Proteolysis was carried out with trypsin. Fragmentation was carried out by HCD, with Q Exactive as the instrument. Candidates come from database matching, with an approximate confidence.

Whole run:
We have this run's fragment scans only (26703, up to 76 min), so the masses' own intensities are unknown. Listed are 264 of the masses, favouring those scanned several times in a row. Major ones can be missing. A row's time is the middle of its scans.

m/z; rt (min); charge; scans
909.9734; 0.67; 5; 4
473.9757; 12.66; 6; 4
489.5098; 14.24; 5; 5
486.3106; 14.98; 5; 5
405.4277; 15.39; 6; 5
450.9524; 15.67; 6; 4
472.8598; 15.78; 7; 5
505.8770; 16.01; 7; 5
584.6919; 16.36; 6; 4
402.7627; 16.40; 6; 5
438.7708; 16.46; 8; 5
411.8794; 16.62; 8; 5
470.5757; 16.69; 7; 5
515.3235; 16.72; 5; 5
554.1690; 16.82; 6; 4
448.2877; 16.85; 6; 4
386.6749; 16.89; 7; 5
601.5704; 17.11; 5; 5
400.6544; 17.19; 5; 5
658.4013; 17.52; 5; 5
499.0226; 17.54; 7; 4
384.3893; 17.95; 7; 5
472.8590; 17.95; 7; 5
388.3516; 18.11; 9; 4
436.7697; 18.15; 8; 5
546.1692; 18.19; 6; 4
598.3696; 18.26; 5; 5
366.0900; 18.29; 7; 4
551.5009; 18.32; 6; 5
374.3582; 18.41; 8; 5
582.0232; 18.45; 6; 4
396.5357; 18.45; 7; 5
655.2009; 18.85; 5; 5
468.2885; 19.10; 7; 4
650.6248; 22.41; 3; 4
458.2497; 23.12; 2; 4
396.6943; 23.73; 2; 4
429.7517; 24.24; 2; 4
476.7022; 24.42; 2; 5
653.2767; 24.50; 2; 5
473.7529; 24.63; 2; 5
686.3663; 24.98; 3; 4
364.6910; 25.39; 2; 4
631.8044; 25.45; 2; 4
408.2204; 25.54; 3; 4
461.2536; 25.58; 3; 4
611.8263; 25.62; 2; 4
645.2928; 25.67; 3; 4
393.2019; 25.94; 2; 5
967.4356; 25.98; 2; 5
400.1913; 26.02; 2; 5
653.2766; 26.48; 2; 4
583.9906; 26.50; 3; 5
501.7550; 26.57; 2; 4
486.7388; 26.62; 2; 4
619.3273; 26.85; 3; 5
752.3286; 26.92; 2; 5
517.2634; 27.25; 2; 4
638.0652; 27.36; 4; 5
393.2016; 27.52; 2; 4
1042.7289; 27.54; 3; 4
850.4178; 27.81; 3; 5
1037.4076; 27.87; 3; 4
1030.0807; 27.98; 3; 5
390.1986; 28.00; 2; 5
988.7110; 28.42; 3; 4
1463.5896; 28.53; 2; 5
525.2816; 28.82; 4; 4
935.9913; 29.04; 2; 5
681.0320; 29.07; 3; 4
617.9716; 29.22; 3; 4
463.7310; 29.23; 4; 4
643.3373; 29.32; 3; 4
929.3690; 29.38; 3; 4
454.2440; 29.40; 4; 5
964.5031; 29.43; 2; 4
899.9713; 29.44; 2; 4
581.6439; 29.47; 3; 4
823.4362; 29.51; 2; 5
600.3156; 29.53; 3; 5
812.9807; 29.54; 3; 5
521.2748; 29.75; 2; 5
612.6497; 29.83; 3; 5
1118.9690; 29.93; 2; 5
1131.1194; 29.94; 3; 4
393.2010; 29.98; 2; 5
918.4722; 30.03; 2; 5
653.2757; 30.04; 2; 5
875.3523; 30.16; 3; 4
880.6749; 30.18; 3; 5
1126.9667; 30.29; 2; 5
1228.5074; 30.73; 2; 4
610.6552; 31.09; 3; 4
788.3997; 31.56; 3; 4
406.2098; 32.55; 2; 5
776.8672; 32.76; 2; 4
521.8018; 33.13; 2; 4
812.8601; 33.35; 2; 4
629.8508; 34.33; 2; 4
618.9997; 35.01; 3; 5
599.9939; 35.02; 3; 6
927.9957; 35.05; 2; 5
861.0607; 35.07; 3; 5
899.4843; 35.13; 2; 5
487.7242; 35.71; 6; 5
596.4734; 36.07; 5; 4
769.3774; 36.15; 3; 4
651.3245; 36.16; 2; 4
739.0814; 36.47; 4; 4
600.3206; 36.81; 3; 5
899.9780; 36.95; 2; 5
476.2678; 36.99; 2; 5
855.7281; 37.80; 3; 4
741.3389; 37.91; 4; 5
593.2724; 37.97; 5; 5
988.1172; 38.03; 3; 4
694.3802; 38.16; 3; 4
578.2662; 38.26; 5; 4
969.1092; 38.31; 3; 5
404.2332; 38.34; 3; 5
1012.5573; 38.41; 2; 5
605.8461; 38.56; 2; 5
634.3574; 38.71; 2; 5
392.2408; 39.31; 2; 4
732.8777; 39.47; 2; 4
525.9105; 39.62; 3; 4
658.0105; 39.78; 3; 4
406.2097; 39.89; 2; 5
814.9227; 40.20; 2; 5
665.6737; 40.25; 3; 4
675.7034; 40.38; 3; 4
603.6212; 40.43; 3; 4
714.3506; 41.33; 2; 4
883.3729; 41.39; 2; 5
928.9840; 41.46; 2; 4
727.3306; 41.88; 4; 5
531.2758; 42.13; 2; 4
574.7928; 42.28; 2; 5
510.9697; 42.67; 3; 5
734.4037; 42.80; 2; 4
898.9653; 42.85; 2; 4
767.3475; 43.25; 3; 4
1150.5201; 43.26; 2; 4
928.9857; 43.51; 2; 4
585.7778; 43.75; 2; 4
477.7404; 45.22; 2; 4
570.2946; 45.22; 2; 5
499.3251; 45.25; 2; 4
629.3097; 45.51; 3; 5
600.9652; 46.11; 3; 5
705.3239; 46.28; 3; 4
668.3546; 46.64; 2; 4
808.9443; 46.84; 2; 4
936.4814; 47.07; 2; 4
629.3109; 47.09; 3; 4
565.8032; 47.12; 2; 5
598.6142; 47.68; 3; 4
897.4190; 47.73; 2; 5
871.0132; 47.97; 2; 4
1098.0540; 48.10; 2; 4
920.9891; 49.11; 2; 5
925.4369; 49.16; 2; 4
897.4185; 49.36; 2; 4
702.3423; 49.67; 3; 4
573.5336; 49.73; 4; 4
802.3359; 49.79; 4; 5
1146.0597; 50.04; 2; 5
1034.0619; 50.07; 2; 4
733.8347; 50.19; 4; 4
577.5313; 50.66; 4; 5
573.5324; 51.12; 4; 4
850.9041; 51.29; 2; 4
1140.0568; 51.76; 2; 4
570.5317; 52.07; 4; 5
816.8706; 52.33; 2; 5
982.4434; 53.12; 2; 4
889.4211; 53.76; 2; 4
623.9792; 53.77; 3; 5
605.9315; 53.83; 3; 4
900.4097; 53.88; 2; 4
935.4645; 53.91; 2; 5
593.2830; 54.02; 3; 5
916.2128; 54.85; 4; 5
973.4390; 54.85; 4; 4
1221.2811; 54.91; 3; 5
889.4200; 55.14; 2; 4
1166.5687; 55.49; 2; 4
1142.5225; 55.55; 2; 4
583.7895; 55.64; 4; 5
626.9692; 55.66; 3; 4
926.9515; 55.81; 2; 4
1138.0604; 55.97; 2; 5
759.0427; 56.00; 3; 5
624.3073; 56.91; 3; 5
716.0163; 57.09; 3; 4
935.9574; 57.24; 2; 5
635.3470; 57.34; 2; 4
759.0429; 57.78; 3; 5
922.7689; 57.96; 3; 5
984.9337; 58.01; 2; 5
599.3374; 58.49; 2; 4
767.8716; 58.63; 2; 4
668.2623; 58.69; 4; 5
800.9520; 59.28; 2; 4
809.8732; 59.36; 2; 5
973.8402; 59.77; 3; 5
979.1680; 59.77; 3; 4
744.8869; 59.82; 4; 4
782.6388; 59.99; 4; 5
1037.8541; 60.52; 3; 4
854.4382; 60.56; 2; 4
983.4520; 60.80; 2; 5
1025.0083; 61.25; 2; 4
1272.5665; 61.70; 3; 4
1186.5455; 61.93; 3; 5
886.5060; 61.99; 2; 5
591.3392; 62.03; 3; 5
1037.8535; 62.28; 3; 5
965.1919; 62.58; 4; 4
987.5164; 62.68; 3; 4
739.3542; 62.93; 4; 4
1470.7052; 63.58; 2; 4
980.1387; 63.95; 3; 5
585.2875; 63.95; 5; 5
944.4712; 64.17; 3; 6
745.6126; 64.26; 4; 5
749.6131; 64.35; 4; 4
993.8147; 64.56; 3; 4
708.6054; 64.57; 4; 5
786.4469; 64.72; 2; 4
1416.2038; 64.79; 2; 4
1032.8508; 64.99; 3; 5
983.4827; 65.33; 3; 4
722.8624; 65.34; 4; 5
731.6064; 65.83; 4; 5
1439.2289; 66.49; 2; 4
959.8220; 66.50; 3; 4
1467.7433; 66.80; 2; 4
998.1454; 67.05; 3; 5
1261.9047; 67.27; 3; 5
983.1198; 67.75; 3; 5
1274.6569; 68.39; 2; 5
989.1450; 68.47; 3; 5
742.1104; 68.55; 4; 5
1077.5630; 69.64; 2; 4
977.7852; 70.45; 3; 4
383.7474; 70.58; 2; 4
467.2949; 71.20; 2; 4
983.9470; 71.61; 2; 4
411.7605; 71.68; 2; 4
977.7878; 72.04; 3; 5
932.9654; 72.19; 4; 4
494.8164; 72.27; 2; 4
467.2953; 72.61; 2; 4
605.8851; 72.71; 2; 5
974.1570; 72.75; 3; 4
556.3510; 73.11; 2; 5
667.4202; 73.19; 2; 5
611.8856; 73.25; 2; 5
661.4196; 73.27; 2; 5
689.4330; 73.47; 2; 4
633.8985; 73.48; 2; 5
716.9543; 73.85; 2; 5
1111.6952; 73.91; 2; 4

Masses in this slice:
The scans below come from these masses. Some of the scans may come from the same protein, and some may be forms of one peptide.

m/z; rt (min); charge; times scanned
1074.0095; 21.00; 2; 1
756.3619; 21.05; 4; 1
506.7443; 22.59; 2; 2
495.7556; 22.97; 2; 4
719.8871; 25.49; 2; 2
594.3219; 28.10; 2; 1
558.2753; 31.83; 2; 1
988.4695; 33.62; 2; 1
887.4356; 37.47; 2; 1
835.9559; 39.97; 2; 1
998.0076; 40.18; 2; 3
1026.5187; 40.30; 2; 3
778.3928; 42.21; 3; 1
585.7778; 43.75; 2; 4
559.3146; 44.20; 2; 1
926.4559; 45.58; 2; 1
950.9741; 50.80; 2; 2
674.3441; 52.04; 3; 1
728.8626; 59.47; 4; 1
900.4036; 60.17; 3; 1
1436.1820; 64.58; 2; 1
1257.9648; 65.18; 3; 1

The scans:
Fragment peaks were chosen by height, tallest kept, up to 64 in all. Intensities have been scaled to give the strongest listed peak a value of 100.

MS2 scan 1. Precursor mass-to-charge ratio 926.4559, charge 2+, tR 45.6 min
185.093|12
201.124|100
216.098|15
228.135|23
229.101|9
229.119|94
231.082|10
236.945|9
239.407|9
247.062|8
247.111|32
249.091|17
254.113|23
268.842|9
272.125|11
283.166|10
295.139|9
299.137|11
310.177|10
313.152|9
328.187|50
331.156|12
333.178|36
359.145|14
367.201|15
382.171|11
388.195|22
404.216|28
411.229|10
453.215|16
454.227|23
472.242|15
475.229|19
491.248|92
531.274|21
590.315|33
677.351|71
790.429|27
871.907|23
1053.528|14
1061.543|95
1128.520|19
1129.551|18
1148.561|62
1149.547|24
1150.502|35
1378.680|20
What each peak is: 333.18: y3+; 404.22: y4+; 491.25: y5+; 590.32: y6+; 677.35: y7+; 790.43: y8+; 1061.54: y11+; 531.27: y11++; 229.12: b2+; 328.19: b3+; 475.23: b4+; 310.18: b3-H2O+; 201.12: a2+; 185.09: int SP; 216.10: int QS; 231.08: int M[+15.9949]T-H2O; 247.11: int VM[+15.9949]; 249.09: int M[+15.9949]T; 254.11: int SPS-H2O; 272.13: int SPS; 295.14: int QSP-H2O; 313.15: int QSP; 472.24: int PSSLS
Leading candidate: DIVM[+15.9949]TQSPSSLSVSAGEK (confident)

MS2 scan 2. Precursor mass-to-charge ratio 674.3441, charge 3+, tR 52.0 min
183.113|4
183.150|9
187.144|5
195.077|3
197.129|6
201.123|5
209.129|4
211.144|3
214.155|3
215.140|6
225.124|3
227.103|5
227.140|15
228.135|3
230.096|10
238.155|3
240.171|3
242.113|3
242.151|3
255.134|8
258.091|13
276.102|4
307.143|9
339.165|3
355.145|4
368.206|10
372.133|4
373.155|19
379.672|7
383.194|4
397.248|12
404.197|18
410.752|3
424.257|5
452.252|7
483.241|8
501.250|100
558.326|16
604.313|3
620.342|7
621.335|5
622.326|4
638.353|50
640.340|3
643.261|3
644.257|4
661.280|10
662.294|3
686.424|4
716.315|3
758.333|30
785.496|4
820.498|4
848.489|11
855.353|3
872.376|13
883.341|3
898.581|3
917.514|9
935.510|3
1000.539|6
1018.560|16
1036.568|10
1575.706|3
What each peak is: 307.14: y2+; 404.20: y3+; 501.25: y4+; 661.28: y5+; 758.33: y6+; 379.67: y6++; 872.38: y7+; 397.25: b3+; 638.35: b6+; 368.21: b7++; 848.49: b8+; 1036.57: b10+; 483.24: y4-H2O+; 644.26: y5-NH3+; 855.35: y7-NH3+; 620.34: b6-H2O+; 917.51: b9-H2O+; 1018.56: b10-H2O+; 820.50: a8+; 183.11: int IS-H2O; 183.15: int PI-CO; 187.14: int TI-CO; 197.13: int TI-H2O; 201.12: int IS; 211.14: int PI; 215.14: int TI; 227.10: int EP; 228.14: int IN; 230.10: int PC[+57.0215]-CO; 242.11: int PSG; 258.09: int PC[+57.0215]; 339.17: int PSGP; 355.15: int PC[+57.0215]P; 372.13: int NPC[+57.0215]; 452.25: int PSGPI
Leading candidate: [+26.0157]-KLEPSGPISTINPC[+57.0215]PPC[+57.0215]K (fairly confident)

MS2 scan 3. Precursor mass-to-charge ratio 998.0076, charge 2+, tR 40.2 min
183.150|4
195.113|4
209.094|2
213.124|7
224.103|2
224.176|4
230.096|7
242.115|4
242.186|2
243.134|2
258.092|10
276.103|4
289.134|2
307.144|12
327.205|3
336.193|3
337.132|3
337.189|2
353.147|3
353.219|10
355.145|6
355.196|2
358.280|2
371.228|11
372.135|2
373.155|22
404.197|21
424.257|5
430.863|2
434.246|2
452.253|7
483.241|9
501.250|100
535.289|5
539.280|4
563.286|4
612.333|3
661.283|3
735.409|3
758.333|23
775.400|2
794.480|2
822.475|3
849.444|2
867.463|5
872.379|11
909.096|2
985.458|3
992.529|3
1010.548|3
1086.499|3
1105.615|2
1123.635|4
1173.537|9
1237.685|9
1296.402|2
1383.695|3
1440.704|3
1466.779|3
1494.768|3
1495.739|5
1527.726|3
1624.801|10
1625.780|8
Against scan 2, the neutral mass is about 26.01 Da lighter. Recurring here: that scan's y2+, y3+, y4+, y5+, y6+ and y7+. Shifted by that mass: that scan's b3+ to 371.23, b6+ to 612.33, b8+ to 822.48, b10+ to 1010.55.
What each peak is: 307.14: y2+; 404.20: y3+; 501.25: y4+; 661.28: y5+; 758.33: y6+; 872.38: y7+; 985.46: y8+; 1086.50: y9+; 1173.54: y10+; 1383.70: y12+; 1440.70: y13+; 1527.73: y14+; 1624.80: y15+; 242.19: b2+; 371.23: b3+; 612.33: b6+; 822.48: b8+; 1010.55: b10+; 1123.64: b11+; 1237.69: b12+; 1494.77: b14+; 289.13: y2-H2O+; 483.24: y4-H2O+; 224.18: b2-H2O+; 353.22: b3-H2O+; 992.53: b10-H2O+; 1105.62: b11-H2O+; 794.48: a8+; 195.11: int PP; 224.10: int PSG-H2O; 230.10: int PC[+57.0215]-CO; 242.12: int PSG; 243.13: int LE; 258.09: int PC[+57.0215]; 355.15: int PC[+57.0215]P; 355.20: int SGPI; 372.14: int NPC[+57.0215]; 452.25: int PSGPI; 539.28: int PSGPIS
Leading candidate: KLEPSGPISTINPC[+57.0215]PPC[+57.0215]K (confident)

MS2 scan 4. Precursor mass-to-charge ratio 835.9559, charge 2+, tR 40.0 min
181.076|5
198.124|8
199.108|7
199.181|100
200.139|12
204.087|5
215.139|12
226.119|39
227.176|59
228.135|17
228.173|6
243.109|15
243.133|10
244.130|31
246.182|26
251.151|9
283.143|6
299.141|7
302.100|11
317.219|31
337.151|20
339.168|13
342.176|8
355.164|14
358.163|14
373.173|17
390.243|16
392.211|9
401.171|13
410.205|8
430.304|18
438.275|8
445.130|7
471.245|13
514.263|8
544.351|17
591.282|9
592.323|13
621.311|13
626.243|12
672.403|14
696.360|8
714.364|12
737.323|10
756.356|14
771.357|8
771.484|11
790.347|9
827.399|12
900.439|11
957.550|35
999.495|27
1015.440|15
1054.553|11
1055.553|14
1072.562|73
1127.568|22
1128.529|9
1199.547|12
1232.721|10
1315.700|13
What each peak is: 246.18: y2+; 317.22: y3+; 430.30: y4+; 544.35: y5+; 672.40: y6+; 771.48: y7+; 957.55: y9+; 1315.70: y12+; 227.18: b2+; 471.25: b4+; 900.44: b8+; 999.50: b9+; 1127.57: b10+; 621.31: b11++; 228.17: y2-H2O+; 592.32: y11-NH3++; 714.36: y13-NH3++; 696.36: b6-H2O+; 199.18: a2+; 200.14: int VQ-CO; 215.14: int LE-CO; 228.14: int VQ; 243.11: int QN; 243.13: int LE; 342.18: int VQN; 358.16: int LED; 373.17: int SGEV; 514.26: int LEDR
Leading candidate: LLEDRSGEVQNLAVK (confident)

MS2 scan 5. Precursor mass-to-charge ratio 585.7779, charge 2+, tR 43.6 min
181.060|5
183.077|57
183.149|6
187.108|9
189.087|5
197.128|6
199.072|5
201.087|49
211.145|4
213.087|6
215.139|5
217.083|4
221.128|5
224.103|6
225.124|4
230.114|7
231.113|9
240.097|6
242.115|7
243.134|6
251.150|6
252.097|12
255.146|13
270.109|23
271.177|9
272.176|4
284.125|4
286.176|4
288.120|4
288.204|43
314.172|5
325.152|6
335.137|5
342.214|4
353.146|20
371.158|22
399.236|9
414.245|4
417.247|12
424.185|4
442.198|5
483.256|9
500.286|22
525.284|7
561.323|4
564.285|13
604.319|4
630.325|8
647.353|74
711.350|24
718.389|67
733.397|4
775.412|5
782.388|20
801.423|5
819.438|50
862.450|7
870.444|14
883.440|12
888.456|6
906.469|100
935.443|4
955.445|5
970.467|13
What each peak is: 288.20: y2+; 417.25: y3+; 711.35: y5+; 782.39: y6+; 883.44: y7+; 970.47: y8+; 201.09: b2+; 288.12: b3+; 271.18: y2-NH3+; 399.24: y3-H2O+; 183.08: b2-H2O+; 270.11: b3-H2O+; 371.16: b4-H2O+; 442.20: b5-H2O+
Leading candidate: [+42.0106]-ASSTAYMELR (fairly confident)

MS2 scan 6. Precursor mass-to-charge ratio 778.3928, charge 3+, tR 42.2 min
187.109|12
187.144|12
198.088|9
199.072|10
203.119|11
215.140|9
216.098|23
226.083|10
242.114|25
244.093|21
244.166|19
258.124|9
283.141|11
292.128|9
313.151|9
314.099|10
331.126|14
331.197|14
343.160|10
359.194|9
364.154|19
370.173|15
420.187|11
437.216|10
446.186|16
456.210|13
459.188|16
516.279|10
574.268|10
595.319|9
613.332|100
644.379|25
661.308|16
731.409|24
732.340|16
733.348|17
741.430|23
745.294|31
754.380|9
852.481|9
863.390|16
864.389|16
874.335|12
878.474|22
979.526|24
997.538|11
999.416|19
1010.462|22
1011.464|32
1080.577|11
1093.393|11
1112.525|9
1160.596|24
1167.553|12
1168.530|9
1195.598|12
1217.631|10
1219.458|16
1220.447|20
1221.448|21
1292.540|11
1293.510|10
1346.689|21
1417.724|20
What each peak is: 244.17: y2+; 331.20: y3+; 516.28: y5+; 613.33: y6+; 741.43: y7+; 997.54: y9+; 1160.60: y10+; 1346.69: y11+; 1417.72: y12+; 216.10: b2+; 459.19: b4+; 595.32: y6-H2O+; 979.53: y9-H2O+; 198.09: b2-H2O+; 283.14: int PGQ; 313.15: int QSP; 331.13: int SQD; 343.16: int QDV; 359.19: int VSTA; 370.17: int PGQS; 420.19: int YQQ
Leading candidate: [+57.0215]-ASQDVSTAVAWYQQKPGQSPK (leaning)

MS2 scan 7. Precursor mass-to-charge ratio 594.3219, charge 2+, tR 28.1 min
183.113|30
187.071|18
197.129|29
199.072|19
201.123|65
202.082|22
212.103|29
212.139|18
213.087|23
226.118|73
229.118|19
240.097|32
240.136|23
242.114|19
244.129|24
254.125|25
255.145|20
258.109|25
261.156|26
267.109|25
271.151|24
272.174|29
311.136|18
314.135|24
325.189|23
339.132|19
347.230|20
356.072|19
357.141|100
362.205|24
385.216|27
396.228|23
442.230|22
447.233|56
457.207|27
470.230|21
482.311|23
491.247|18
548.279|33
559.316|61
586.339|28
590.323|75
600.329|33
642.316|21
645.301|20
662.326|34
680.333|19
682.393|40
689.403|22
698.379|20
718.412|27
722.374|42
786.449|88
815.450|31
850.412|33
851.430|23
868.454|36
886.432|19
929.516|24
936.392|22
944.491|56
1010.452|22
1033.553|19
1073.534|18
What each peak is: 261.16: y2+; 362.21: y3+; 491.25: y4+; 718.41: y6+; 1033.55: y9+; 242.11: b3+; 357.14: b4+; 470.23: b5+; 244.13: y2-NH3+; 339.13: b4-H2O+; 442.23: a5+
Leading candidate: PGSDIKVETNK (confident)

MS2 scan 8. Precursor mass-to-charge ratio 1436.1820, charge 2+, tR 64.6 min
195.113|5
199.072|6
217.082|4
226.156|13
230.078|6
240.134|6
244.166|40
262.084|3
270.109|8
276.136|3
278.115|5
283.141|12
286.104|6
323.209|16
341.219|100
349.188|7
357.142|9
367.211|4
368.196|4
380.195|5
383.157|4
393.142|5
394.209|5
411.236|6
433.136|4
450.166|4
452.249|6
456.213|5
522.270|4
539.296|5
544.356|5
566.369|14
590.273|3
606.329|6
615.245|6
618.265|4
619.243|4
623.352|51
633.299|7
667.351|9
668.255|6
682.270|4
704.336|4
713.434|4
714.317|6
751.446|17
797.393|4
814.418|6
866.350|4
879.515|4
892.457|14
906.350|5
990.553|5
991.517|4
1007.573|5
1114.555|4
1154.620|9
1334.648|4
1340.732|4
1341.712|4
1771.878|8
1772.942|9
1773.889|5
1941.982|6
What each peak is: 244.17: y2+; 341.22: y3+; 623.35: y6+; 751.45: y7+; 879.52: y8+; 1007.57: y9+; 1154.62: y10+; 1340.73: y11+; 866.35: b8+; 226.16: y2-H2O+; 323.21: y3-H2O+; 452.25: y4-NH3+; 606.33: y6-NH3+; 990.55: y9-NH3+; 270.11: b3-H2O+; 357.14: b4-H2O+; 456.21: b5-H2O+; 906.35: b9-NH3+; 195.11: int PP; 199.07: int SE-H2O; 217.08: int SE; 230.08: int DN; 262.08: int M[+15.9949]N; 276.14: int FQ; 278.12: int NY; 283.14: int PGQ; 380.20: int PGQP; 393.14: int DNY; 411.24: int QKPG; 450.17: int DNYG; 590.27: int WFQQ
Leading candidate: ASESVDNYGISFM[+15.9949]NWFQQKPGQPPK (fairly confident)

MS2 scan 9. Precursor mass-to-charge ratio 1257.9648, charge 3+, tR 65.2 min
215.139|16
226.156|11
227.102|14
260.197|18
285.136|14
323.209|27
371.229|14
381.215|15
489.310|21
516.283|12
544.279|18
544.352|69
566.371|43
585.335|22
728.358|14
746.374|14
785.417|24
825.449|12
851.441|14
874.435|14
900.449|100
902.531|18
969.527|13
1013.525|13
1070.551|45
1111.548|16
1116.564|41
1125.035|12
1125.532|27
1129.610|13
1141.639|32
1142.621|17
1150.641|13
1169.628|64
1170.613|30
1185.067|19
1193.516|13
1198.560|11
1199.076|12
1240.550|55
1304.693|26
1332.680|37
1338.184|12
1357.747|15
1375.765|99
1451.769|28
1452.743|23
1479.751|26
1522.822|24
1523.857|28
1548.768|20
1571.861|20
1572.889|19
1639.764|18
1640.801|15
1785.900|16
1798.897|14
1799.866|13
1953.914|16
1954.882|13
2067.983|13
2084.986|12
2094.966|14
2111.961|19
What each peak is: 260.20: y2+; 902.53: y9+; 1150.64: y11+; 585.34: b5+; 785.42: b7+; 900.45: b8+; 1013.53: b9+; 1070.55: b10+; 1169.63: b11+; 1332.68: b12+; 371.23: y3-H2O+; 1304.69: a12+
Leading candidate: ISRVEAEDLGVYYC[+57.0215]FQGSHFPYTFGGGTKLEIK isolated at M+3 (fairly confident)

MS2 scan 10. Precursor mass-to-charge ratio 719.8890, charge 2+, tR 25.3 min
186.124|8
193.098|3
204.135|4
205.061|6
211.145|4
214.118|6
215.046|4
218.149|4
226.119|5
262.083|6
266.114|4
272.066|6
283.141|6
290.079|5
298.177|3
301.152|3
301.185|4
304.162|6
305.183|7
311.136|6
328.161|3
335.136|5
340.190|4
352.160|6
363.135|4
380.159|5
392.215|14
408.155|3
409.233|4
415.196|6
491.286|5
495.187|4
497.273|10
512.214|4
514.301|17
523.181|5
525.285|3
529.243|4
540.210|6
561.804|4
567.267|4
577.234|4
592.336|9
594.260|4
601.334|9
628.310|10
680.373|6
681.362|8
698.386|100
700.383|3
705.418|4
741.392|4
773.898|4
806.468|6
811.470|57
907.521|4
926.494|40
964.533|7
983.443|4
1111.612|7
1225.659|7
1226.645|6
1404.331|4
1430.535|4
What each peak is: 304.16: y2+; 514.30: y4+; 601.33: y5+; 698.39: y6+; 811.47: y7+; 926.49: y8+; 1111.61: y9+; 1225.66: y10+; 214.12: b2+; 328.16: b3+; 628.31: b5+; 741.39: b6+; 497.27: y4-NH3+; 680.37: y6-H2O+; 681.36: y6-NH3+; 311.14: b3-NH3+; 186.12: a2+; 211.15: int LP; 298.18: int LPS; 301.15: int K[+57.0215]D; 340.19: int PIE; 415.20: int NK[+57.0215]D
Leading candidate: VNNK[+57.0215]DLPSPIER (leaning)

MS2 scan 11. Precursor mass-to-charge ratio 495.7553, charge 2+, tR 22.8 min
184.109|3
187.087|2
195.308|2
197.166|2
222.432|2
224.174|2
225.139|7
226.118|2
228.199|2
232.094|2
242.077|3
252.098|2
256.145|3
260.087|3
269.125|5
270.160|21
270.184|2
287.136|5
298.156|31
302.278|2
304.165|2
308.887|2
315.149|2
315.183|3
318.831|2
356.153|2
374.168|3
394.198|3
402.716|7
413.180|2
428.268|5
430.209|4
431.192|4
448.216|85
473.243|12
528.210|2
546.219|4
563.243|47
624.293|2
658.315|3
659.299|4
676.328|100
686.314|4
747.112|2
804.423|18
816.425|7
What each peak is: 304.17: y2+; 448.22: y4+; 563.24: y5+; 676.33: y6+; 804.42: y7+; 402.72: y7++; 315.18: b2+; 428.27: b3+; 287.14: y2-NH3+; 374.17: y3-NH3+; 430.21: y4-H2O+; 431.19: y4-NH3+; 546.22: y5-NH3+; 658.32: y6-H2O+; 659.30: y6-NH3+; 394.20: y7-NH3++; 298.16: b2-NH3+; 242.08: int DGS-H2O; 260.09: int DGS
Leading candidate: WKIDGSER (confident)

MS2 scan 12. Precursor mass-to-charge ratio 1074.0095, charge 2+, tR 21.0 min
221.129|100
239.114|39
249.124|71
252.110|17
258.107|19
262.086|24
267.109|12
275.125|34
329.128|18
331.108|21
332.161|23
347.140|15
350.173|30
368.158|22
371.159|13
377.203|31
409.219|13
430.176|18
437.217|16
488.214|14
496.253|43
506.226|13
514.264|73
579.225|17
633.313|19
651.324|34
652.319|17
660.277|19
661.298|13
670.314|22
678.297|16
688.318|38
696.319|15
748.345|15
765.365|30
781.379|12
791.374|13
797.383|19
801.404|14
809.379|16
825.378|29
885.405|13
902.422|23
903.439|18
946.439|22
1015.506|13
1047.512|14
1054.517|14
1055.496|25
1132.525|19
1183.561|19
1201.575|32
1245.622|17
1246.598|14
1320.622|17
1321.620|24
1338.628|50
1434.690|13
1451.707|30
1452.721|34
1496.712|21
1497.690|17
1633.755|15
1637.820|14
What each peak is: 377.20: y3+; 514.26: y4+; 651.32: y5+; 765.37: y6+; 902.42: y7+; 1015.51: y8+; 1201.58: y10+; 1338.63: y11+; 1451.71: y12+; 1637.82: y14+; 249.12: b2+; 350.17: b3+; 809.38: b7+; 946.44: b8+; 1132.53: b10+; 1496.71: b13+; 1633.76: b14+; 496.25: y4-H2O+; 633.31: y5-H2O+; 748.35: y6-NH3+; 885.41: y7-NH3+; 1054.52: y9-H2O+; 1055.50: y9-NH3+; 1183.56: y10-H2O+; 1320.62: y11-H2O+; 1321.62: y11-NH3+; 661.30: y11-NH3++; 1434.69: y12-NH3+; 332.16: b3-H2O+; 579.23: b5-H2O+; 678.30: b6-H2O+; 791.37: b7-H2O+; 221.13: a2+; 239.11: int HT; 252.11: int HN; 262.09: int TC[+57.0215]; 267.11: int HE; 275.13: int HH; 329.13: int C[+57.0215]SV-H2O; 347.14: int C[+57.0215]SV; 368.16: int HTE; 437.22: int LHEG; 1452.72: y12+ iso1
Leading candidate: TFTC[+57.0215]SVLHEGLHNHHTEK (confident)

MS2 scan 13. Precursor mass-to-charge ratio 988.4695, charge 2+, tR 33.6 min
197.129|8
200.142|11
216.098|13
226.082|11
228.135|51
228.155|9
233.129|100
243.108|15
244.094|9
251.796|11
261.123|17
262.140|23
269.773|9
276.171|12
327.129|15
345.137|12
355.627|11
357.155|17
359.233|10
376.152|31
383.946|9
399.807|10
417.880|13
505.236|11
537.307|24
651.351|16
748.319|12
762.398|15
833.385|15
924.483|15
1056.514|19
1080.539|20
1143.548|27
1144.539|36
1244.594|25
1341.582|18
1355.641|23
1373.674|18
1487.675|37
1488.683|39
What each peak is: 262.14: y2+; 537.31: y4+; 651.35: y5+; 1056.51: y8+; 1143.55: y9+; 1244.59: y10+; 1487.68: y13+; 228.14: b2+; 1355.64: y12-NH3+; 200.14: a2+; 244.09: int N[+0.9840]GA; 357.16: int NQN; 376.15: int PYN[+0.9840]; 1488.68: y13+ iso1
Leading candidate: INPYN[+0.9840]GATSYNQNFKDK isolated at M+1 (fairly confident)

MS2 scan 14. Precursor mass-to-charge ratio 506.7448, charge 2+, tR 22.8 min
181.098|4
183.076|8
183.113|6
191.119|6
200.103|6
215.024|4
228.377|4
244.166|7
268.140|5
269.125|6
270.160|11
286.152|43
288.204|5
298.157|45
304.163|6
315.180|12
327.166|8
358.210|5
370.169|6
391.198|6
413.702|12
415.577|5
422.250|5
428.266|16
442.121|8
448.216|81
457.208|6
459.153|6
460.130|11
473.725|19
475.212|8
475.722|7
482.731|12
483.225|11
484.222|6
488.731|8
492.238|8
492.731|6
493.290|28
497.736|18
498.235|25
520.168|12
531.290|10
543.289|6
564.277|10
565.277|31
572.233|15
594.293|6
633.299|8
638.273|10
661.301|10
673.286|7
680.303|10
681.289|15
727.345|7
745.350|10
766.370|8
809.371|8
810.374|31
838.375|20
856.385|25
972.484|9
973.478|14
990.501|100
Against scan 11, the neutral mass is about 21.98 Da heavier. Recurring here: that scan's b2+, b3+, y2+ and y4+. Moved by the same mass, divided by the ion's charge: that scan's y7++ to 413.70.
What each peak is: 304.16: y2+; 391.20: y3+; 448.22: y4+; 413.70: y7++; 315.18: b2+; 428.27: b3+; 565.28: b4+; 838.38: b7+; 286.15: y2-H2O+; 680.30: y6-H2O+; 681.29: y6-NH3+; 809.37: y7-NH3+; 298.16: b2-NH3+; 810.37: a7+; 497.74: precursor-H2O++; 498.24: precursor-NH3++
Leading candidate: WKIDGSER with a sodium ion in place of a proton (+21.982 Da); the site is not settled (fairly confident)

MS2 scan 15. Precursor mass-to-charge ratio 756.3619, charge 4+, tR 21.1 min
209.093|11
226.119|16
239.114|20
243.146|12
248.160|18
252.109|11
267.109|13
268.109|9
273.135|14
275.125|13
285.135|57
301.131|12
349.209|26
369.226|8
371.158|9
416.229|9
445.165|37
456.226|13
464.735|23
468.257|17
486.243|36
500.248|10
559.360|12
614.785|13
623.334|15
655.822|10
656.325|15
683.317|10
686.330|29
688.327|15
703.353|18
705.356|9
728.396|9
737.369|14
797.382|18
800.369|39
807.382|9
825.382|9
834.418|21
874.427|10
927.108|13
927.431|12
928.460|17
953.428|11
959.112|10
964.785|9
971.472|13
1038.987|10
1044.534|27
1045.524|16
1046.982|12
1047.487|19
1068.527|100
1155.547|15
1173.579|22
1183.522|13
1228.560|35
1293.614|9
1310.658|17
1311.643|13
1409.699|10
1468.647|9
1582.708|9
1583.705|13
What each peak is: 248.16: y2+; 349.21: y3+; 623.33: y5+; 737.37: y6+; 874.43: y7+; 1044.53: y9+; 1173.58: y10+; 655.82: y11++; 1409.70: y12+; 705.36: y12++; 1046.98: y18++; 964.79: y24+++; 243.15: b2+; 928.46: b7+; 464.74: b7++; 468.26: y4-H2O+; 1293.61: y11-NH3+; 226.12: b2-NH3+; 456.23: b7-NH3++; 500.25: int VERN[+0.9840]; 656.33: y11++ iso1; 1047.49: y18++ iso1
Leading candidate: KNWVERN[+0.9840]SYSC[+57.0215]SVVHEGLHNHHTTK isolated at M+2 (fairly confident)

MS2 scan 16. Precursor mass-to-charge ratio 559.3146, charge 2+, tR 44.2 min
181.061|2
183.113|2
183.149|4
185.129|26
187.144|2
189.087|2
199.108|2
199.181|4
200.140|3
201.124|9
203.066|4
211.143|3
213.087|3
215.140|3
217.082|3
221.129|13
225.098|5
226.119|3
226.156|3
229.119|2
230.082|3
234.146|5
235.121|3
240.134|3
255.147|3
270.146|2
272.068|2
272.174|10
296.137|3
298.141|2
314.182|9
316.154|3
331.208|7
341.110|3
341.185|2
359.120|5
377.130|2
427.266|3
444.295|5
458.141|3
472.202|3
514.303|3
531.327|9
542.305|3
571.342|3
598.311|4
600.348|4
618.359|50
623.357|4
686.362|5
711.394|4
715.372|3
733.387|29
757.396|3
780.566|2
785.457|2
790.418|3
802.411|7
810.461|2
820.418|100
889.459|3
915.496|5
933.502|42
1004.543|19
What each peak is: 331.21: y3+; 444.30: y4+; 531.33: y5+; 618.36: y6+; 733.39: y7+; 820.42: y8+; 933.50: y9+; 1004.54: y10+; 185.13: b2+; 314.18: y3-NH3+; 427.27: y4-NH3+; 514.30: y5-NH3+; 600.35: y6-H2O+; 715.37: y7-H2O+; 802.41: y8-H2O+; 915.50: y9-H2O+; 183.11: int IS-H2O; 201.12: int IS; 203.07: int SD; 298.14: int ISD-H2O; 316.15: int ISD; 377.13: int SDSS
Leading candidate: LAISDSSIGVR (confident)

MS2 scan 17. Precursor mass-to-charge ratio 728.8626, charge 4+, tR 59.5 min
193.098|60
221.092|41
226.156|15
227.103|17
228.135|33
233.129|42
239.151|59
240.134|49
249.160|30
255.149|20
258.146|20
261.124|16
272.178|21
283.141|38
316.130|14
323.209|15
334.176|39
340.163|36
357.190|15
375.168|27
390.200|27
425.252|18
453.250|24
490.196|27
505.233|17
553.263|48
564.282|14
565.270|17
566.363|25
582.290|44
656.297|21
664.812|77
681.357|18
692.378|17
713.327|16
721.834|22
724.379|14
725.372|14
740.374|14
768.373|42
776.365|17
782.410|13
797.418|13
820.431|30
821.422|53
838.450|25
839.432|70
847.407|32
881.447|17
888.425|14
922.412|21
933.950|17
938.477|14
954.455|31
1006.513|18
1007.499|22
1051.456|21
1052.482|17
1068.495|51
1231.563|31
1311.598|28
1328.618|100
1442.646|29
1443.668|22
What each peak is: 390.20: y3+; 553.26: y4+; 681.36: y5+; 782.41: y6+; 839.43: y7+; 954.46: y8+; 1068.50: y9+; 1231.56: y10+; 1328.62: y11+; 664.81: y11++; 1442.65: y12+; 721.83: y12++; 888.43: y15++; 838.45: b8+; 258.15: y2-H2O+; 1051.46: y9-NH3+; 1311.60: y11-NH3+; 656.30: y11-NH3++; 713.33: y12-NH3++; 239.15: b2-H2O+; 240.13: b2-NH3+; 692.38: b7-NH3+; 820.43: b8-H2O+; 821.42: b8-NH3+; 1006.51: b9-H2O+; 1007.50: b9-NH3+; 193.10: int GY-CO; 221.09: int GY; 226.16: int KP; 228.14: int IN; 233.13: int PY-CO; 261.12: int PY; 283.14: int PGQ; 316.13: int EW; 334.18: int IGY; 340.16: int PGQG; 375.17: int NPY; 453.25: int PGQGL; 490.20: int PYND; 582.29: int PGQGLE
Leading candidate: QKPGQGLEWIGYINPYNDGTKYNEK (confident)

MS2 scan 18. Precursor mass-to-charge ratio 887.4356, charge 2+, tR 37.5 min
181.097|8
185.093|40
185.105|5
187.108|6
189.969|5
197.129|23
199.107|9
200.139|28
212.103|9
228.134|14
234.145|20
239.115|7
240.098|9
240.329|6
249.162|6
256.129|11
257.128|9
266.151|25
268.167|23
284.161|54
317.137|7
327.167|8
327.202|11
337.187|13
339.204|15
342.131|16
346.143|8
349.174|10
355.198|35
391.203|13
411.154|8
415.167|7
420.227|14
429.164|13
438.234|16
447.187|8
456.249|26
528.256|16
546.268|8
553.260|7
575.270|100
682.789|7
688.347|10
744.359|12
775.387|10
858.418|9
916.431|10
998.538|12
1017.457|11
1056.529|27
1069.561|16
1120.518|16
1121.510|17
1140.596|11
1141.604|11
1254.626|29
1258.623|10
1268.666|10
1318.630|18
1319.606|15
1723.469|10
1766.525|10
What each peak is: 234.15: y2+; 349.17: y3+; 575.27: y5+; 688.35: y6+; 775.39: y7+; 1120.52: y10+; 1318.63: y12+; 185.09: b2+; 284.16: b3+; 355.20: b4+; 456.25: b5+; 858.42: y8-CH4SO+; 1056.53: y10-CH4SO+; 1254.63: y12-CH4SO+; 266.15: b3-H2O+; 337.19: b4-H2O+; 438.23: b5-H2O+; 327.20: a4+; 181.10: int TP-H2O; 197.13: int PV; 199.11: int TP; 268.17: int PVA; 342.13: int PED; 346.14: int PTM[+15.9949]; 429.16: int PEDS
Leading candidate: SPVATPTPTM[+15.9949]SLPEDSK (confident)

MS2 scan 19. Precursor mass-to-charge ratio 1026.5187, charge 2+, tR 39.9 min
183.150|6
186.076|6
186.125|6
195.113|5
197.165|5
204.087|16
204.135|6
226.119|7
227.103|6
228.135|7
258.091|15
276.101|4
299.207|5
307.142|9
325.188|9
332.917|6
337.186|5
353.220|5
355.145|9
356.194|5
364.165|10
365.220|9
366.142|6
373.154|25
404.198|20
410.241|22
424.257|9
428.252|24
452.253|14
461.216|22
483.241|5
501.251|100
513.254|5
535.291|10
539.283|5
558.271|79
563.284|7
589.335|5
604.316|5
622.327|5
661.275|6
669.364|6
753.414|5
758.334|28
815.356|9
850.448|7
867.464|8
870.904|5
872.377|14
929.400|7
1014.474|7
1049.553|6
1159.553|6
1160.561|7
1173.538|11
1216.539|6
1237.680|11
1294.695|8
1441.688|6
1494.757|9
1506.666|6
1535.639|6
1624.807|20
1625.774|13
Against scan 3, the neutral mass is about 57.02 Da heavier. Recurring here: that scan's y2+, y3+, y4+, y5+, y6+, y7+, y10+ and y15+. Moved by the same mass: that scan's b2+ to 299.21, b3+ to 428.25, b6+ to 669.36, b12+ to 1294.70.
What each peak is: 307.14: y2+; 404.20: y3+; 501.25: y4+; 661.28: y5+; 758.33: y6+; 872.38: y7+; 1173.54: y10+; 1624.81: y15+; 299.21: b2+; 428.25: b3+; 669.36: b6+; 1294.70: b12+; 483.24: y4-H2O+; 410.24: b3-H2O+; 1049.55: b10-H2O+; 325.19: int INP; 355.15: int PC[+57.0215]P; 452.25: int PSGPI; 539.28: int PSGPIS
Leading candidate: K[+57.0215]LEPSGPISTINPC[+57.0215]PPC[+57.0215]K (tentative) or [+57.0215]-KLEPSGPISTINPC[+57.0215]PPC[+57.0215]K (doubtful)

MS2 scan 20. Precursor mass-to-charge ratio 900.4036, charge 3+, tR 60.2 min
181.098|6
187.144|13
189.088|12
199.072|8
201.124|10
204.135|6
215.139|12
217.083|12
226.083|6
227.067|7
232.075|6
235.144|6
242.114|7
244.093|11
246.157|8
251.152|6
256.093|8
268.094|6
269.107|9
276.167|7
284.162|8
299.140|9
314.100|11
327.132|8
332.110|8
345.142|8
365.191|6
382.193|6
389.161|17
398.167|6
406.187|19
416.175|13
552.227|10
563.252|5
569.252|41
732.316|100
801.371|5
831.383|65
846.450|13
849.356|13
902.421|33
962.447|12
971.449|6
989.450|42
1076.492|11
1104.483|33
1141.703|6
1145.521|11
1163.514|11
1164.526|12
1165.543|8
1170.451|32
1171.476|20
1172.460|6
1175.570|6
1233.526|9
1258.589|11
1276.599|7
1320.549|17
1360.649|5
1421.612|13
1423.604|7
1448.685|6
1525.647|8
What each peak is: 246.16: y2+; 406.19: y3+; 569.25: y4+; 732.32: y5+; 831.38: y6+; 902.42: y7+; 989.45: y8+; 1104.48: y9+; 1233.53: y10+; 389.16: y3-NH3+; 552.23: y4-NH3+; 971.45: y8-H2O+; 244.09: b3-H2O+; 345.14: b4-H2O+; 416.18: b5-H2O+; 1448.69: b14-H2O+; 187.14: int LT-CO; 189.09: int ST; 199.07: int TN[+0.9840]-H2O; 215.14: int LT; 217.08: int TN[+0.9840]; 232.08: int C[+57.0215]A; 299.14: int YY-CO; 314.10: int EDS-H2O; 327.13: int YY; 332.11: int EDS
Leading candidate: SSSTAYMQLTN[+0.9840]LAPEDSAVYYC[+57.0215]AR (leaning) or SSSTAYMQ[+0.9840]LTNLAPEDSAVYYC[+57.0215]AR (doubtful)

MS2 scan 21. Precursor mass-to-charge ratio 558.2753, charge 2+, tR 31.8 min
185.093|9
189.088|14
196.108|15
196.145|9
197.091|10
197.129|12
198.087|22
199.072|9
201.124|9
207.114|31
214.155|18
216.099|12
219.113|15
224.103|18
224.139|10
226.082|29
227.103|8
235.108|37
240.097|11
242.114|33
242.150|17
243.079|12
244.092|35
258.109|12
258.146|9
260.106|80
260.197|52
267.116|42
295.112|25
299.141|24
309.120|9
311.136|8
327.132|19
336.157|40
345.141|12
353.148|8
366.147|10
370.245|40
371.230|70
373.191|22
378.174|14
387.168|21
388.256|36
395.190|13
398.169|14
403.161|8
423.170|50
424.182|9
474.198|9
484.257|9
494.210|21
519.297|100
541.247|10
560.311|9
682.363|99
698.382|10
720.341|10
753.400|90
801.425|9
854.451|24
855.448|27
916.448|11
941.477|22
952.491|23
What each peak is: 260.20: y2+; 388.26: y3+; 519.30: y4+; 682.36: y5+; 753.40: y6+; 854.45: y7+; 941.48: y8+; 370.25: y3-H2O+; 371.23: y3-NH3+; 244.09: b3-H2O+; 345.14: b4-H2O+; 336.16: int TAY; 366.15: int AYM; 373.19: int MQL; 423.17: int YMQ; 494.21: int AYMQ
Leading candidate: SSSTAYMQLK (confident)

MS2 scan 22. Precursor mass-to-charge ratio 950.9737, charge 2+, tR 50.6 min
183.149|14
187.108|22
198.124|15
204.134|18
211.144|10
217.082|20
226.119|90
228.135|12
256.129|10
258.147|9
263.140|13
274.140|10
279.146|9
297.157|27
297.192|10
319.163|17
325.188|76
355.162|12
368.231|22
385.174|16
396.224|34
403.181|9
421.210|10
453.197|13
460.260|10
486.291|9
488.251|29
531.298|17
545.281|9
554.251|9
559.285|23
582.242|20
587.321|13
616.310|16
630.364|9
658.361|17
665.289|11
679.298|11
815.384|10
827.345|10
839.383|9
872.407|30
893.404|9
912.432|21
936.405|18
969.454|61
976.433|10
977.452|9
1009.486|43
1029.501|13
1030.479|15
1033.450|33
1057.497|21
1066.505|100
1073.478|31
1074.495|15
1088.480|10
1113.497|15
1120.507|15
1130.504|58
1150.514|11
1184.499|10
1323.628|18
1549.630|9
What each peak is: 204.13: y1+; 936.41: y7+; 1033.45: y8+; 1130.50: y9+; 297.16: b3+; 396.22: b4+; 559.29: b5+; 658.36: b6+; 187.11: y1-NH3+; 969.45: y8-CH4SO+; 1066.51: y9-CH4SO+; 279.15: b3-H2O+; 368.23: a4+; 630.36: a6+; 325.19: int PQV; 421.21: int PPPE; 453.20: int PPEE; 488.25: int PQVY; 582.24: int PPEEE; 587.32: int PQVYV; 679.30: int PPPEEE
Leading candidate: APQVYVLPPPEEEM[+15.9949]TK[+57.0215] (tentative)

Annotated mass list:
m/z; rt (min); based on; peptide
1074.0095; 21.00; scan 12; TFTC[+57.0215]SVLHEGLHNHHTEK
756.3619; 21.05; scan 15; KNWVERN[+0.9840]SYSC[+57.0215]SVVHEGLHNHHTTK isolated at M+2
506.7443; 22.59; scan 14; WKIDGSER plus a sodium ion in place of a proton (+21.982 Da), site not determined
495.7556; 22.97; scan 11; WKIDGSER
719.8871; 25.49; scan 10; VNNK[+57.0215]DLPSPIER (uncertain)
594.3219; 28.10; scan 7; PGSDIKVETNK
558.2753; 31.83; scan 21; SSSTAYMQLK
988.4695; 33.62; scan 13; INPYN[+0.9840]GATSYNQNFKDK isolated at M+1
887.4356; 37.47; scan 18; SPVATPTPTM[+15.9949]SLPEDSK
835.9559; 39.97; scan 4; LLEDRSGEVQNLAVK
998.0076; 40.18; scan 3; KLEPSGPISTINPC[+57.0215]PPC[+57.0215]K
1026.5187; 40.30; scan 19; K[+57.0215]LEPSGPISTINPC[+57.0215]PPC[+57.0215]K (site uncertain)
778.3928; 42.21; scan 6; [+57.0215]-ASQDVSTAVAWYQQKPGQSPK (uncertain)
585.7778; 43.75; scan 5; [+42.0106]-ASSTAYMELR
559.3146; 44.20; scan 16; LAISDSSIGVR
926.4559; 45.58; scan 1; DIVM[+15.9949]TQSPSSLSVSAGEK
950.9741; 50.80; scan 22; APQVYVLPPPEEEM[+15.9949]TK[+57.0215] (only a guess)
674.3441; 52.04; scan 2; [+26.0157]-KLEPSGPISTINPC[+57.0215]PPC[+57.0215]K
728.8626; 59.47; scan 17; QKPGQGLEWIGYINPYNDGTKYNEK
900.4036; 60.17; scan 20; SSSTAYMQLTN[+0.9840]LAPEDSAVYYC[+57.0215]AR (uncertain)
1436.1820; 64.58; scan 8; ASESVDNYGISFM[+15.9949]NWFQQKPGQPPK
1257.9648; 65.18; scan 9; ISRVEAEDLGVYYC[+57.0215]FQGSHFPYTFGGGTKLEIK isolated at M+3